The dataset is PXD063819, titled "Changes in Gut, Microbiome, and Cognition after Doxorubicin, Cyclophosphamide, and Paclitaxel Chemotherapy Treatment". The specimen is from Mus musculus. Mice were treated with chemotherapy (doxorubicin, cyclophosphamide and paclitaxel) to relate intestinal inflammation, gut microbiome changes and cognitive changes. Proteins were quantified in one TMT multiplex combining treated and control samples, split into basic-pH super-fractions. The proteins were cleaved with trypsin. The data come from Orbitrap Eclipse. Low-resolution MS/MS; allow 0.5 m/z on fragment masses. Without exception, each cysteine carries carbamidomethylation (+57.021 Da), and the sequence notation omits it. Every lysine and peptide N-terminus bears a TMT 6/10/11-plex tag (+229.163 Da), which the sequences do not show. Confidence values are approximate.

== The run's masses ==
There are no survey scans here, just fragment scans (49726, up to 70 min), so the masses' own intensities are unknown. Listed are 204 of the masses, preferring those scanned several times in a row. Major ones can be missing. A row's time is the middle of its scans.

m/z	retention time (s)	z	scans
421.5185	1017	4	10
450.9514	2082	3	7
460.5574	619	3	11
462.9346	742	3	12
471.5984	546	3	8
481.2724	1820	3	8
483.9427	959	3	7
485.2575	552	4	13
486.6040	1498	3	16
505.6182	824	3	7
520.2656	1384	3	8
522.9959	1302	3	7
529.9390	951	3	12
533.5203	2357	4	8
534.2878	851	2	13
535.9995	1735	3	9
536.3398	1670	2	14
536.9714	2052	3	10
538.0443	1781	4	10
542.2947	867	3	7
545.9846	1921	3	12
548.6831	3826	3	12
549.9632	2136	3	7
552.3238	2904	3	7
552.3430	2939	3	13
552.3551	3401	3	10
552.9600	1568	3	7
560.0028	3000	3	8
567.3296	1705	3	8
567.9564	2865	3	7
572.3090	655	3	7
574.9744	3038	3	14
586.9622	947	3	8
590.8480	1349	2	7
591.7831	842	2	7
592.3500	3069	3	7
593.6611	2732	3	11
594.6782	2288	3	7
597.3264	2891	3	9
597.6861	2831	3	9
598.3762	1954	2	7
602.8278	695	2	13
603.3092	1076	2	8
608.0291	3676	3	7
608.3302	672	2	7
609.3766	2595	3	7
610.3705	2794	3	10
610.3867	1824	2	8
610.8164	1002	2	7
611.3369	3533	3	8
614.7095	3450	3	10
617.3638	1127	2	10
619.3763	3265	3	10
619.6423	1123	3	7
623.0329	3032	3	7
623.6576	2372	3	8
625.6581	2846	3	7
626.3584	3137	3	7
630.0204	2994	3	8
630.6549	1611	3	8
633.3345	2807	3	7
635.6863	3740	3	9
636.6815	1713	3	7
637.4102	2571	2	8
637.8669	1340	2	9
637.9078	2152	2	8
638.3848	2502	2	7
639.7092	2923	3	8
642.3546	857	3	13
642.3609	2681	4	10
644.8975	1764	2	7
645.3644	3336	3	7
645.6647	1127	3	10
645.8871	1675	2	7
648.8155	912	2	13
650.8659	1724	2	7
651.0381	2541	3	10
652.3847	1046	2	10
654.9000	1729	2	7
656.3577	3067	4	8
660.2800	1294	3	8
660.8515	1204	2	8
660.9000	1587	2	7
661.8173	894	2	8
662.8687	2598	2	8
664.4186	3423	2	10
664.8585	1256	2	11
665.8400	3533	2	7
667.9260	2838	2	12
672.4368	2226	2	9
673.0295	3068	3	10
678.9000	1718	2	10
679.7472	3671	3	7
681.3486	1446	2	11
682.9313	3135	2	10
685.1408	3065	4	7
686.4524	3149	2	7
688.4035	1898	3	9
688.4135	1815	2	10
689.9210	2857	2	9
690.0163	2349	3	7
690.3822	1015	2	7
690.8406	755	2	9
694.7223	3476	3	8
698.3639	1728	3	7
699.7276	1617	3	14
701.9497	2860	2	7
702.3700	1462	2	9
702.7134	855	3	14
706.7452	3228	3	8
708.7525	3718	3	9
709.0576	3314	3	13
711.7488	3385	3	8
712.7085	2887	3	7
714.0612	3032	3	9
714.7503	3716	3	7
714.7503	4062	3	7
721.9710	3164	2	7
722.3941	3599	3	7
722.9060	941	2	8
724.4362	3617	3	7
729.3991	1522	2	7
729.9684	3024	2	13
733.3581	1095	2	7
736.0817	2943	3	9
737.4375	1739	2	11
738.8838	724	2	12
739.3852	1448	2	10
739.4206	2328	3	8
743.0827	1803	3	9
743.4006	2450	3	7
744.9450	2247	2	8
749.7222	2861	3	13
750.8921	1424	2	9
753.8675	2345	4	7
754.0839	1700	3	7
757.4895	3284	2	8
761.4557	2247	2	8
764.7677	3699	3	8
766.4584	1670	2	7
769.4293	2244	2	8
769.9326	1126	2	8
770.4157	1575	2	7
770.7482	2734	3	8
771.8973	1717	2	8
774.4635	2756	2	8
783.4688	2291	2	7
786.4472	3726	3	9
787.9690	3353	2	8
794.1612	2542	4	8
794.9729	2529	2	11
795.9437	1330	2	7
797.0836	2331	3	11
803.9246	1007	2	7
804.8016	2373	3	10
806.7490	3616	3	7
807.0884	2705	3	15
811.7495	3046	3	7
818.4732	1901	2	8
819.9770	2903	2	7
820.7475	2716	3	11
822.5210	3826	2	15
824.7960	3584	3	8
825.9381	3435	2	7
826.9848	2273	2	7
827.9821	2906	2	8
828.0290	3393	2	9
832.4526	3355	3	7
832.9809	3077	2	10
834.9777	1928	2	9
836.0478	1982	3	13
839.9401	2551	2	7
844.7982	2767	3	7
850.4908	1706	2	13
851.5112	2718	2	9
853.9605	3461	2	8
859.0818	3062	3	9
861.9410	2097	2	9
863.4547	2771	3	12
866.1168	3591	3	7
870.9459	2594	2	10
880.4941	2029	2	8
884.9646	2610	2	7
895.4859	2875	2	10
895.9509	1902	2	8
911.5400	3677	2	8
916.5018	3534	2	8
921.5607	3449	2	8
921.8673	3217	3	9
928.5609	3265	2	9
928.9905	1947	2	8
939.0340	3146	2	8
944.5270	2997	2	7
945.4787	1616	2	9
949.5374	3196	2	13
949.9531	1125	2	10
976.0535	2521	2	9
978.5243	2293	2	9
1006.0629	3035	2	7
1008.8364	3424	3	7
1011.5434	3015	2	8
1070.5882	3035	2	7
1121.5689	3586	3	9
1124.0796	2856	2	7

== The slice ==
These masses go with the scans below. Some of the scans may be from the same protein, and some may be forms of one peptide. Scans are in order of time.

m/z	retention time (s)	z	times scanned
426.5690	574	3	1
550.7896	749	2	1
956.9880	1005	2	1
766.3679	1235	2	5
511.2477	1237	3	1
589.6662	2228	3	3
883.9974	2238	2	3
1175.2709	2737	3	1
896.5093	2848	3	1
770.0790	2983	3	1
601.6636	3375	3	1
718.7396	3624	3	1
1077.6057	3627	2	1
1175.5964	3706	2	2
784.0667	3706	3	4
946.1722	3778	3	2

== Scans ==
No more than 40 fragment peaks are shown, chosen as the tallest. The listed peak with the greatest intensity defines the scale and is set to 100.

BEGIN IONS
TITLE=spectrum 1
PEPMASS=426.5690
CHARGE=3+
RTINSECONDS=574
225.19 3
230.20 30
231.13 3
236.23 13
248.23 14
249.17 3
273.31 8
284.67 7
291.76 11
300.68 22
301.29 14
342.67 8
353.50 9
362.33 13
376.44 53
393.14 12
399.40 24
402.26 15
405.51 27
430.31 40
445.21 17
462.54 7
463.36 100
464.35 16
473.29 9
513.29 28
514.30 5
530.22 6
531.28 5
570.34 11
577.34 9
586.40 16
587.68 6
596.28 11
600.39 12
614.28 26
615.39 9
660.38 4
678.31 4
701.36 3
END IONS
Plausible peptides:
  AEM(+15.99)THSK - very strong
Protein: Epithelial cell adhesion molecule (Epcam, Q99JW5)
Marked peaks: y2+ 463.36; y1+ 376.44; b2+ 430.31; b5-H2O++ 399.40; y3++ 300.68; y2+ M+1 464.35; a2+ 402.26; b1+ 301.29; y3+ 600.39; b3+ 577.34; a1+ 273.31; b4+ 678.31; b4-H2O+ 660.38; y4+ 701.36

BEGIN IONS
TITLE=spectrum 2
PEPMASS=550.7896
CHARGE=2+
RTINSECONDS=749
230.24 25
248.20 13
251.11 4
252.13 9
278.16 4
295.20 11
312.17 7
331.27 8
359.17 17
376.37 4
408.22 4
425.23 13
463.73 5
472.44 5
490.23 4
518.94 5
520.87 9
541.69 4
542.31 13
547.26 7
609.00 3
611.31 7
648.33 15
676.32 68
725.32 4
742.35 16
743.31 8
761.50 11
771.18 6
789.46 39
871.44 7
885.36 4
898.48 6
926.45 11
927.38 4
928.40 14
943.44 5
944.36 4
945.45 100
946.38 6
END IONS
Plausible peptides:
  EMGEIHR - very strong
Protein: Epithelial cell adhesion molecule (Epcam, Q99JW5)
Marked peaks: b4+ 676.32; b5+ 789.46; b1+ 359.17; y6+ 742.35; a4+ 648.33; y3+ 425.23; y2-NH3+ 295.20; b6+ 926.45; y6+ M+1 743.31; a1+ 331.27; b3+ 547.26; y5+ 611.31; y2+ 312.17; a6+ 898.48; b2+ 490.23; b6+ M+1 927.38; y3-NH3+ 408.22; y6-NH3+ 725.32

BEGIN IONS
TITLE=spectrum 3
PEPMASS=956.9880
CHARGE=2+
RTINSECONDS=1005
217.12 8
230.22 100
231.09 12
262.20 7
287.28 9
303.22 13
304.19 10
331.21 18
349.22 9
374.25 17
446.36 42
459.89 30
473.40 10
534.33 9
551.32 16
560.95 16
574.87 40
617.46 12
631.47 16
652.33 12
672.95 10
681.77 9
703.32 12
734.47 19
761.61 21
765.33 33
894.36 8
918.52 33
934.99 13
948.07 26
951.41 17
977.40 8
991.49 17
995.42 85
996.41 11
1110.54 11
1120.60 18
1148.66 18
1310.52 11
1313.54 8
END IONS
Plausible peptides:
  TDKDTEITCSER - very strong
Protein: Epithelial cell adhesion molecule (Epcam, Q99JW5)
Marked peaks: y8+ 995.42; b2+ 446.36; b6++ 574.87; y6+ 765.33; b4+ 918.52; p-H2O++ 948.07; y10++ 734.47; b6+ 1148.66; a6+ 1120.60; b1+ 331.21; y3-NH3+ or y6-H2O++ 374.25; y4+ 551.32; b7++ 631.47; a1+ 303.22; y5+ 652.33; y9+ 1110.54; y8+ M+1 996.41; y2+ 304.19; y7+ 894.36; y8-H2O+ 977.40

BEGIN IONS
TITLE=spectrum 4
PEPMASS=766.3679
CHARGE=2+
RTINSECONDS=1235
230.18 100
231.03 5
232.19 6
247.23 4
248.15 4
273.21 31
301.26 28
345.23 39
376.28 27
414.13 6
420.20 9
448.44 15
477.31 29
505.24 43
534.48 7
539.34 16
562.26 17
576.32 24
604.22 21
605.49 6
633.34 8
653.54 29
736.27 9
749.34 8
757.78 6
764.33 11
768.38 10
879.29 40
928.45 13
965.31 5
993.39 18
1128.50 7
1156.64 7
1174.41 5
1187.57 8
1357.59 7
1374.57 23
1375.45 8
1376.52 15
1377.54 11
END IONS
Plausible peptides:
  DCVCDNYK - very strong
Protein: Epithelial cell adhesion molecule (Epcam, Q99JW5)
Marked peaks: b2+ 505.24; b5+ 879.29; b1+ 345.23; y3+ 653.54; a2+ 477.31; y1+ 376.28; a3+ 576.32; b3+ 604.22; b6+ 993.39; y2+ 539.34; y5+ 928.45; b4+ 764.33; y4+ 768.38; a4+ 736.27; y7+ 1187.57; a7+ 1128.50; b7+ 1156.64; a6+ 965.31

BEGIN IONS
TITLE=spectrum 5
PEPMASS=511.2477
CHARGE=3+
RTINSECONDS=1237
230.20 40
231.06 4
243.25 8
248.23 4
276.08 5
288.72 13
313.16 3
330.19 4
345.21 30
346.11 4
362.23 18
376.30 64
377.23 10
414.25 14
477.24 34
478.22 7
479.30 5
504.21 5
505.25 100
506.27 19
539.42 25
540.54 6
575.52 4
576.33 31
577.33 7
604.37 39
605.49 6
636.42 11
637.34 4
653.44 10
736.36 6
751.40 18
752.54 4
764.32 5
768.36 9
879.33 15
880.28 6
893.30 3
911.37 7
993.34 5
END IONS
Same neutral mass as scan 4, at another charge and at about the same time. The peaks in common include that scan's b3+, b4+, b5+, b6+, y1+, y2+, y3+ and y4+.
Plausible peptides:
  DCVCDNYK - very strong
Protein: Epithelial cell adhesion molecule (Epcam, Q99JW5)
Marked peaks: b2+ 505.25; y1+ 376.30; b3+ 604.37; a2+ 477.24; a3+ 576.33; b1+ 345.21; y2+ 539.42; b2+ M+1 506.27; y4-NH3+ 751.40; b5+ 879.33; y3-NH3+ 636.42; y3+ 653.44; y1+ M+1 377.23; y4+ 768.36; b5+ M+1 880.28; y2+ M+1 540.54; b3+ M+1 605.49; b6+ 993.34; b4+ 764.32; y4-NH3+ M+1 752.54; y3-NH3+ M+1 637.34

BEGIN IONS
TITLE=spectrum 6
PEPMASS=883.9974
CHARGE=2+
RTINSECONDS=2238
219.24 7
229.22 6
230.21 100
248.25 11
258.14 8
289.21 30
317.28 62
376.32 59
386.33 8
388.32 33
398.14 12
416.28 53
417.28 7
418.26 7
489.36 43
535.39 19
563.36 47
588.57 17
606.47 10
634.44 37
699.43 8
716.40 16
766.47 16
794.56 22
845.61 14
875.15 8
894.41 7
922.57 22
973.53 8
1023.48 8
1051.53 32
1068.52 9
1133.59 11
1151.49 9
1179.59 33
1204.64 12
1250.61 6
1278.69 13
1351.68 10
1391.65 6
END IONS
Plausible peptides:
  SVFACQEQVLK - very strong
Protein: Integrin alpha-M (Itgam, P05555)
Marked peaks: b1+ 317.28; y1+ 376.32; b2+ 416.28; b3+ 563.36; y2+ 489.36; b4+ 634.44; b8+ 1179.59; a2+ 388.32; b7+ 1051.53; a1+ 289.21; b5+ 794.56; b6+ 922.57; a3+ 535.39; y3+ 588.57; y4+ 716.40; a5+ 766.47; y5+ 845.61; b9+ 1278.69; b2-H2O+ 398.14; y8+ 1204.64; y7+ 1133.59; y9+ 1351.68; a4+ 606.47; y4-NH3+ 699.43; a7+ 1023.48; y6+ 973.53; p-H2O++ 875.15; b2+ M+1 417.28; a6+ 894.41; b10+ 1391.65; a9+ 1250.61

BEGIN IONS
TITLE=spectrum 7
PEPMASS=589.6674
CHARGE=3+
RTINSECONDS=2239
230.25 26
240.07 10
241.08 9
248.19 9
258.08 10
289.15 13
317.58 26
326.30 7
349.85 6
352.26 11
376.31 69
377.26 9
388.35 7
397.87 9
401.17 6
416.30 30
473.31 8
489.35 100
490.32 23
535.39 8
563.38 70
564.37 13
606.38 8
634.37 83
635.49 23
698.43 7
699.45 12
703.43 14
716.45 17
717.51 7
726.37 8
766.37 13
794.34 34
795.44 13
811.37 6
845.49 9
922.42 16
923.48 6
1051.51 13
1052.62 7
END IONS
The same neutral mass as scan 6, in a different charge state and at about the same time. Shared peaks include that scan's b4+, b5+, b6+, b7+, y1+, y2+, y4+ and y5+.
Plausible peptides:
  SVFACQEQVLK - very strong
Protein: Integrin alpha-M (Itgam, P05555)
Marked peaks: y2+ 489.35; b4+ 634.37; b3+ 563.38; y1+ 376.31; b5+ 794.34; b2+ 416.30; y2+ M+1 490.32; b4+ M+1 635.49; y4+ 716.45; b6+ 922.42; b3+ M+1 564.37; b5+ M+1 795.44; a1+ 289.15; b7+ 1051.51; y4-NH3+ 699.45; y1+ M+1 377.26; y5+ 845.49; b5++ 397.87; a3+ 535.39; a4+ 606.38; y10++ 726.37; y4+ M+1 717.51; y4-H2O+ 698.43; b7+ M+1 1052.62; a2+ 388.35; b6+ M+1 923.48

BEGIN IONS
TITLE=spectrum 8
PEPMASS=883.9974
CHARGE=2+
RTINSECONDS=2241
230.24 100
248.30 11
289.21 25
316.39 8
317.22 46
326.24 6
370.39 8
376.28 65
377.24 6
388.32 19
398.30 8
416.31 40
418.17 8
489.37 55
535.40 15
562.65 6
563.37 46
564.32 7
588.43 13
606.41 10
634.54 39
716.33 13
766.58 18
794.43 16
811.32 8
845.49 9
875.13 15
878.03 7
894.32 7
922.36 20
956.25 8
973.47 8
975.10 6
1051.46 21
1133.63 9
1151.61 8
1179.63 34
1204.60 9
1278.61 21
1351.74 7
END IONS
The same precursor as scan 6 and at about the same time. Recurring here: that scan's y1+, y2+, y3+, y5+, y6+, y7+, y8+ and y9+.
Plausible peptides:
  SVFACQEQVLK - very strong
Protein: Integrin alpha-M (Itgam, P05555)
Marked peaks: y1+ 376.28; y2+ 489.37; b1+ 317.22; b3+ 563.37; b2+ 416.31; b4+ 634.54; b8+ 1179.63; a1+ 289.21; b7+ 1051.46; b9+ 1278.61; b6+ 922.36; a2+ 388.32; b5+ 794.43; p-H2O++ 875.13; a3+ 535.40; y3+ 588.43; a4+ 606.41; y5+ 845.49; y7+ 1133.63; y8+ 1204.60; y6+ 973.47; b2-H2O+ 398.30; a8+ 1151.61; y9+ 1351.74; b3+ M+1 564.32; y1+ M+1 377.24

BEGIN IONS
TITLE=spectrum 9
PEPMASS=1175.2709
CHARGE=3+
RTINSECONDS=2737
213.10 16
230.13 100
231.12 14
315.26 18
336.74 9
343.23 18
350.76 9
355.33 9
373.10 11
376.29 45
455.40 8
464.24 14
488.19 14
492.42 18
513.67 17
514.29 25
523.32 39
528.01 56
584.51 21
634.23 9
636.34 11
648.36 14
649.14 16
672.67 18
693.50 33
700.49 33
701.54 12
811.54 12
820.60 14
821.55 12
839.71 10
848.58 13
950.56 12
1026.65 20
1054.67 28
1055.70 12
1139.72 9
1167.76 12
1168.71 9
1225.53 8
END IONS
Plausible peptides:
  IKPEGAIQNNDGLYDPDCDEQGLFK - very strong
Protein: Epithelial cell adhesion molecule (Epcam, Q99JW5)
Marked peaks: b6++ 528.01; y1+ 376.29; y2+ 523.32; y4+ 693.50; b2+ 700.49; b6+ 1054.67; b7++ 584.51; a6+ 1026.65; b5++ 492.42; b1+ 343.23; a1+ 315.26; b8++ 648.36; b12++ 848.58; b7+ 1167.76; b6+ M+1 1055.70; y6+ 950.56; y5+ 821.55; b2+ M+1 701.54; y3+ 636.34; b12-H2O++ 839.71; b2++ 350.76; b7+ M+1 1168.71; a7+ 1139.72; y8+ 1225.53

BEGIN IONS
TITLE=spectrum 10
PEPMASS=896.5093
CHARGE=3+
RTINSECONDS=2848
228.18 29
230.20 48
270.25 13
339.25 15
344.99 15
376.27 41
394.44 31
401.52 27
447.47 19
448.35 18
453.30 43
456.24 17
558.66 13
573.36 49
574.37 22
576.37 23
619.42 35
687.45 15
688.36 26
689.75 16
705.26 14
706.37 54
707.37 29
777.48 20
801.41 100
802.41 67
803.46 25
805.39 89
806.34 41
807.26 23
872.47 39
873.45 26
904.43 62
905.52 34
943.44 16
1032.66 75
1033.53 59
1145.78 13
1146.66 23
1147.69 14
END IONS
Plausible peptides:
  GFGQSVVQLGGTSVVVAAPQEAK - very strong
Protein: a variant or close relative of Integrin alpha-M (Itgam, P05555)
Marked peaks: y5+ 801.41; b6+ 805.39; b8+ 1032.66; y5+ M+1 802.41; b7+ 904.43; b8+ M+1 1033.53; b5+ 706.37; b9++ 573.36; b6+ M+1 806.34; y1+ 376.27; y6+ 872.47; b4+ 619.42; b7+ M+1 905.52; b5+ M+1 707.37; y5++ 401.52; y6+ M+1 873.45; b5-H2O+ 688.36; y3+ 576.37; a6+ 777.48; y2+ 447.47; y7+ 943.44; y4-NH3+ 687.45; b9+ 1145.78

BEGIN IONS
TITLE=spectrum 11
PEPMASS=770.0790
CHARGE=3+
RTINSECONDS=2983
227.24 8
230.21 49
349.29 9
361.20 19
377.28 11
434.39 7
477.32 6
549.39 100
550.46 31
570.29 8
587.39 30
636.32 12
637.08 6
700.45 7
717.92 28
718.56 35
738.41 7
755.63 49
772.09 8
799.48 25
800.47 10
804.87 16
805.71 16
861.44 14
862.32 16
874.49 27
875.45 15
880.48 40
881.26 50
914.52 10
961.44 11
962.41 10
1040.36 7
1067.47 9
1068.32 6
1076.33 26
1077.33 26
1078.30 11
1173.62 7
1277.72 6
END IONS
Plausible peptides:
  FGDPLDYKDVIPEADR - very strong
Protein: Integrin alpha-M (Itgam, P05555)
Marked peaks: b3+ 549.39; b9++ 755.63; y13++ 880.48; b3+ M+1 550.46; y5+ 587.39; y10++ 717.92; b6+ 874.49; y7+ 799.48; y3+ 361.20; b10++ 804.87; b6+ M+1 875.45; b11++ 861.44; y9++ 636.32; b1+ 377.28; y7+ M+1 800.47; y8+ 914.52; b15++ 1067.47; a1+ 349.29; y5-NH3+ 570.29; b2+ 434.39; y6+ 700.45

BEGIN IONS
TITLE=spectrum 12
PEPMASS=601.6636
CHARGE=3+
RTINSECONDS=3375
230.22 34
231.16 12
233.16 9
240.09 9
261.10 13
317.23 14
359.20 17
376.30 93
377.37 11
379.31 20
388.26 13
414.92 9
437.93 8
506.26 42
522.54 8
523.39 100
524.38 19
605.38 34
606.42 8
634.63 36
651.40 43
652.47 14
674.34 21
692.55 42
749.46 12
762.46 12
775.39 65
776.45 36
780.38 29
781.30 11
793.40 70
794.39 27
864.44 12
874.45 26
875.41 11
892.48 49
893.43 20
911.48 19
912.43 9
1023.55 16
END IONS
Plausible peptides:
  EFVSTVMEQFK - very strong
Protein: Integrin alpha-M (Itgam, P05555)
Marked peaks: y2+ 523.39; y1+ 376.30; b5+ 793.40; b5-H2O+ 775.39; b6+ 892.48; y3+ 651.40; b2+ 506.26; b5-H2O+ M+1 776.45; b3+ 605.38; y4+ 780.38; b5+ M+1 794.39; b6-H2O+ 874.45; b4-H2O+ 674.34; b6+ M+1 893.43; y2+ M+1 524.38; y5+ 911.48; b1+ 359.20; b7+ 1023.55; y3+ M+1 652.47; b5-H2O++ 388.26; y4-H2O+ 762.46; y4+ M+1 781.30; y1+ M+1 377.37; b6-H2O+ M+1 875.41; y5+ M+1 912.43; b3+ M+1 606.42; b6-H2O++ 437.93

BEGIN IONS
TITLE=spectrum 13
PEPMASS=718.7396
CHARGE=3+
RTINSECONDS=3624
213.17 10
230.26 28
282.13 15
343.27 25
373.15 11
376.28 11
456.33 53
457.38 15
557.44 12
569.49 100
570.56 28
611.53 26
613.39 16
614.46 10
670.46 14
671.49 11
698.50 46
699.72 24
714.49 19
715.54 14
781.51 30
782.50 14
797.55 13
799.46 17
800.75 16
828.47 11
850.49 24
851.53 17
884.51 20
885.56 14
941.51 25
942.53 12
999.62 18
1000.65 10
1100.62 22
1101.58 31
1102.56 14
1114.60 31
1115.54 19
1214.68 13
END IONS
Plausible peptides:
  LILPDCVDDSVSPIILR - very strong
Protein: Integrin alpha-M (Itgam, P05555)
Marked peaks: b3+ or b8-H2O++ 569.49; b2+ 456.33; y6+ 698.50; y10+ 1114.60; b5+ 781.51; y5+ 611.53; b1+ 343.27; b6+ 941.51; y8+ 884.51; y10+ M+1 1115.54; y9+ 999.62; b2+ M+1 457.38; y8+ M+1 885.56; b5+ M+1 782.50; b10-H2O++ 670.46; y7+ 797.55; b6+ M+1 942.53; y9+ M+1 1000.65

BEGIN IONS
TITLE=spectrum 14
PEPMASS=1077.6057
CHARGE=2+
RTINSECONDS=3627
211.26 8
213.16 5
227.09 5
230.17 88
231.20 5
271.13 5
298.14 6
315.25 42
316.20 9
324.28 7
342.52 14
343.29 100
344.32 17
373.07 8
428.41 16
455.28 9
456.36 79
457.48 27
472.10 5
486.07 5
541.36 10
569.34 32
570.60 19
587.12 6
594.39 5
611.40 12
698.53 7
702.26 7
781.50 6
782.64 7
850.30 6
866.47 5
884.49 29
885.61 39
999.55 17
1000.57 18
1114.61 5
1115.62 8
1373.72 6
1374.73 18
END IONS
Same neutral mass as scan 13, in a different charge state and at about the same time. Recurring here: that scan's b1+, b2+, b5+, y5+, y6+, y8+, y9+ and y10+.
Plausible peptides:
  LILPDCVDDSVSPIILR - very strong
Protein: Integrin alpha-M (Itgam, P05555)
Marked peaks: b1+ 343.29; b2+ 456.36; a1+ 315.25; b3+ 569.34; y8+ 884.49; b2+ M+1 457.48; y9+ 999.55; a2+ 428.41; y5+ 611.40; a3+ 541.36; y6+ 698.53; b5+ 781.50; y12+ 1373.72; y2-NH3+ 271.13; y5-NH3+ 594.39; y10+ 1114.61; y8-H2O+ 866.47

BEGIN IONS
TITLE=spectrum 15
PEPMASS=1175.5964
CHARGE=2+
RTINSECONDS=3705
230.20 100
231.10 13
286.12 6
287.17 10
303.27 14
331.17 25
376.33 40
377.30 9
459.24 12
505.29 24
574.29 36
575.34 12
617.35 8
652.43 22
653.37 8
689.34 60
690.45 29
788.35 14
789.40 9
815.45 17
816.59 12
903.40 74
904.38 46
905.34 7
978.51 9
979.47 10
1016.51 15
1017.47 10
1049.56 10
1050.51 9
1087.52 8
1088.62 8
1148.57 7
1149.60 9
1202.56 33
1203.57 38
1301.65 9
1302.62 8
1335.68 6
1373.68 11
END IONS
Plausible peptides:
  TQDDVDIADVAYYFEK - very strong
Protein: Epithelial cell adhesion molecule (Epcam, Q99JW5)
Marked peaks: b6+ 903.40; b4+ 689.34; b6+ M+1 904.38; y1+ 376.33; b3+ 574.29; b9+ 1202.56; b4+ M+1 690.45; b1+ 331.17; y2+ 505.29; y3+ 652.43; y4+ 815.45; b7+ 1016.51; a1+ 303.27; b5+ 788.35; b2+ 459.24; b3+ M+1 575.34; b7+ M+1 1017.47; y6+ 1049.56; y5+ 978.51; b5+ M+1 789.40; b10+ 1301.65; y1+ M+1 377.30; b10+ M+1 1302.62; b8+ 1087.52; y3+ M+1 653.37; y7+ 1148.57

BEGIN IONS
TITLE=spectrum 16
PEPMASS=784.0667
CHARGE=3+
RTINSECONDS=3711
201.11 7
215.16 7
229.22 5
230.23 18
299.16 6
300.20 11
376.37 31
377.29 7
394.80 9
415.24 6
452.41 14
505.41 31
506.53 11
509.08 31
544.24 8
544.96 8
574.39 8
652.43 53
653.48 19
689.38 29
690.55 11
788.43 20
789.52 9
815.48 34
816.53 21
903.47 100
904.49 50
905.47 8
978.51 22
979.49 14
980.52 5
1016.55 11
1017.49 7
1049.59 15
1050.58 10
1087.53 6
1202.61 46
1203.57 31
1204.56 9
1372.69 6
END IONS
The same neutral mass as scan 15, at another charge and at about the same time. The peaks in common include scan 15's b8+, b9+, y1+, y2+, y3+, y4+, y5+ and y6+.
Plausible peptides:
  TQDDVDIADVAYYFEK - very strong
Protein: Epithelial cell adhesion molecule (Epcam, Q99JW5)
Marked peaks: b6+ 903.47; y3+ 652.43; b6+ M+1 904.49; b9+ 1202.61; y4+ 815.48; b7++ 509.08; b9+ M+1 1203.57; y1+ 376.37; y2+ 505.41; b4+ 689.38; y5+ 978.51; y4+ M+1 816.53; b5+ 788.43; y3+ M+1 653.48; b2++ 230.23; y6+ 1049.59; y5+ M+1 979.49; b6++ 452.41; b7+ 1016.55; b4+ M+1 690.55; y2+ M+1 506.53; y6+ M+1 1050.58; b5+ M+1 789.52; b5++ 394.80; b8++ 544.24; b3+ 574.39; y1+ M+1 377.29; b7+ M+1 1017.49; b8+ 1087.53; b11+ 1372.69

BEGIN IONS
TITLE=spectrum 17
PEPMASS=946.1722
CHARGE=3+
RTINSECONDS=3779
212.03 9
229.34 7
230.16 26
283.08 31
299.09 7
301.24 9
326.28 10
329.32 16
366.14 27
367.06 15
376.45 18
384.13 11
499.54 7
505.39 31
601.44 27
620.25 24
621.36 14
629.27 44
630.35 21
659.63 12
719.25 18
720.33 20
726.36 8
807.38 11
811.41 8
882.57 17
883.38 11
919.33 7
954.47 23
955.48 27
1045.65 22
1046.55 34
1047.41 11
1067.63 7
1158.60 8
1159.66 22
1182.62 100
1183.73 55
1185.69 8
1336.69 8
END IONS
Plausible peptides:
  VNGEPLDLDPGQTLIYYVDEK - very strong
Protein: Epithelial cell adhesion molecule (Epcam, Q99JW5)
Marked peaks: b9+ 1182.62; b9+ M+1 1183.73; b4+ 629.27; y2+ 505.39; a4+ 601.44; y3+ 620.25; b7+ 954.47; y6+ 1045.65; b4+ M+1 630.35; y1+ 376.45; y4+ 719.25; y5+ 882.57; b1+ 329.32; y5+ M+1 883.38; a1+ 301.24; b11+ 1336.69; y7+ 1158.60; b5+ 726.36; b8+ 1067.63

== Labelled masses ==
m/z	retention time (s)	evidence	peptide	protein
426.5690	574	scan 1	AEM(+15.99)THSK	Epcam
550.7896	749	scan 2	EMGEIHR	Epcam
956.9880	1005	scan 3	TDKDTEITCSER	Epcam
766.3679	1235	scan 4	DCVCDNYK	Epcam
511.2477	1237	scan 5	DCVCDNYK	Epcam
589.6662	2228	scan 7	SVFACQEQVLK	Itgam
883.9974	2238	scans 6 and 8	SVFACQEQVLK	Itgam
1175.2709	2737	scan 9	IKPEGAIQNNDGLYDPDCDEQGLFK	Epcam
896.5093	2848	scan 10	GFGQSVVQLGGTSVVVAAPQEAK	a variant or close relative of Itgam
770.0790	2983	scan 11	FGDPLDYKDVIPEADR	Itgam
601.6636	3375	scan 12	EFVSTVMEQFK	Itgam
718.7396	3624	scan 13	LILPDCVDDSVSPIILR	Itgam
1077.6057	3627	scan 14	LILPDCVDDSVSPIILR	Itgam
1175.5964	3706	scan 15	TQDDVDIADVAYYFEK	Epcam
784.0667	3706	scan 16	TQDDVDIADVAYYFEK	Epcam
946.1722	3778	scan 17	VNGEPLDLDPGQTLIYYVDEK	Epcam

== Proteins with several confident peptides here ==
- Scans 1, 2, 3, 4, 5, 9, 15, 16 and 17: 7 peptides of Epithelial cell adhesion molecule (Epcam, Q99JW5). These scans cover residues 26-33, 71-77, 82-106, 127-138, 203-218, 236-256 and 305-311 of its 315 residues.
- Scans 6, 7, 8, 10, 11, 12, 13 and 14: 5 peptides of Integrin alpha-M (Itgam, P05555) or of its close relatives.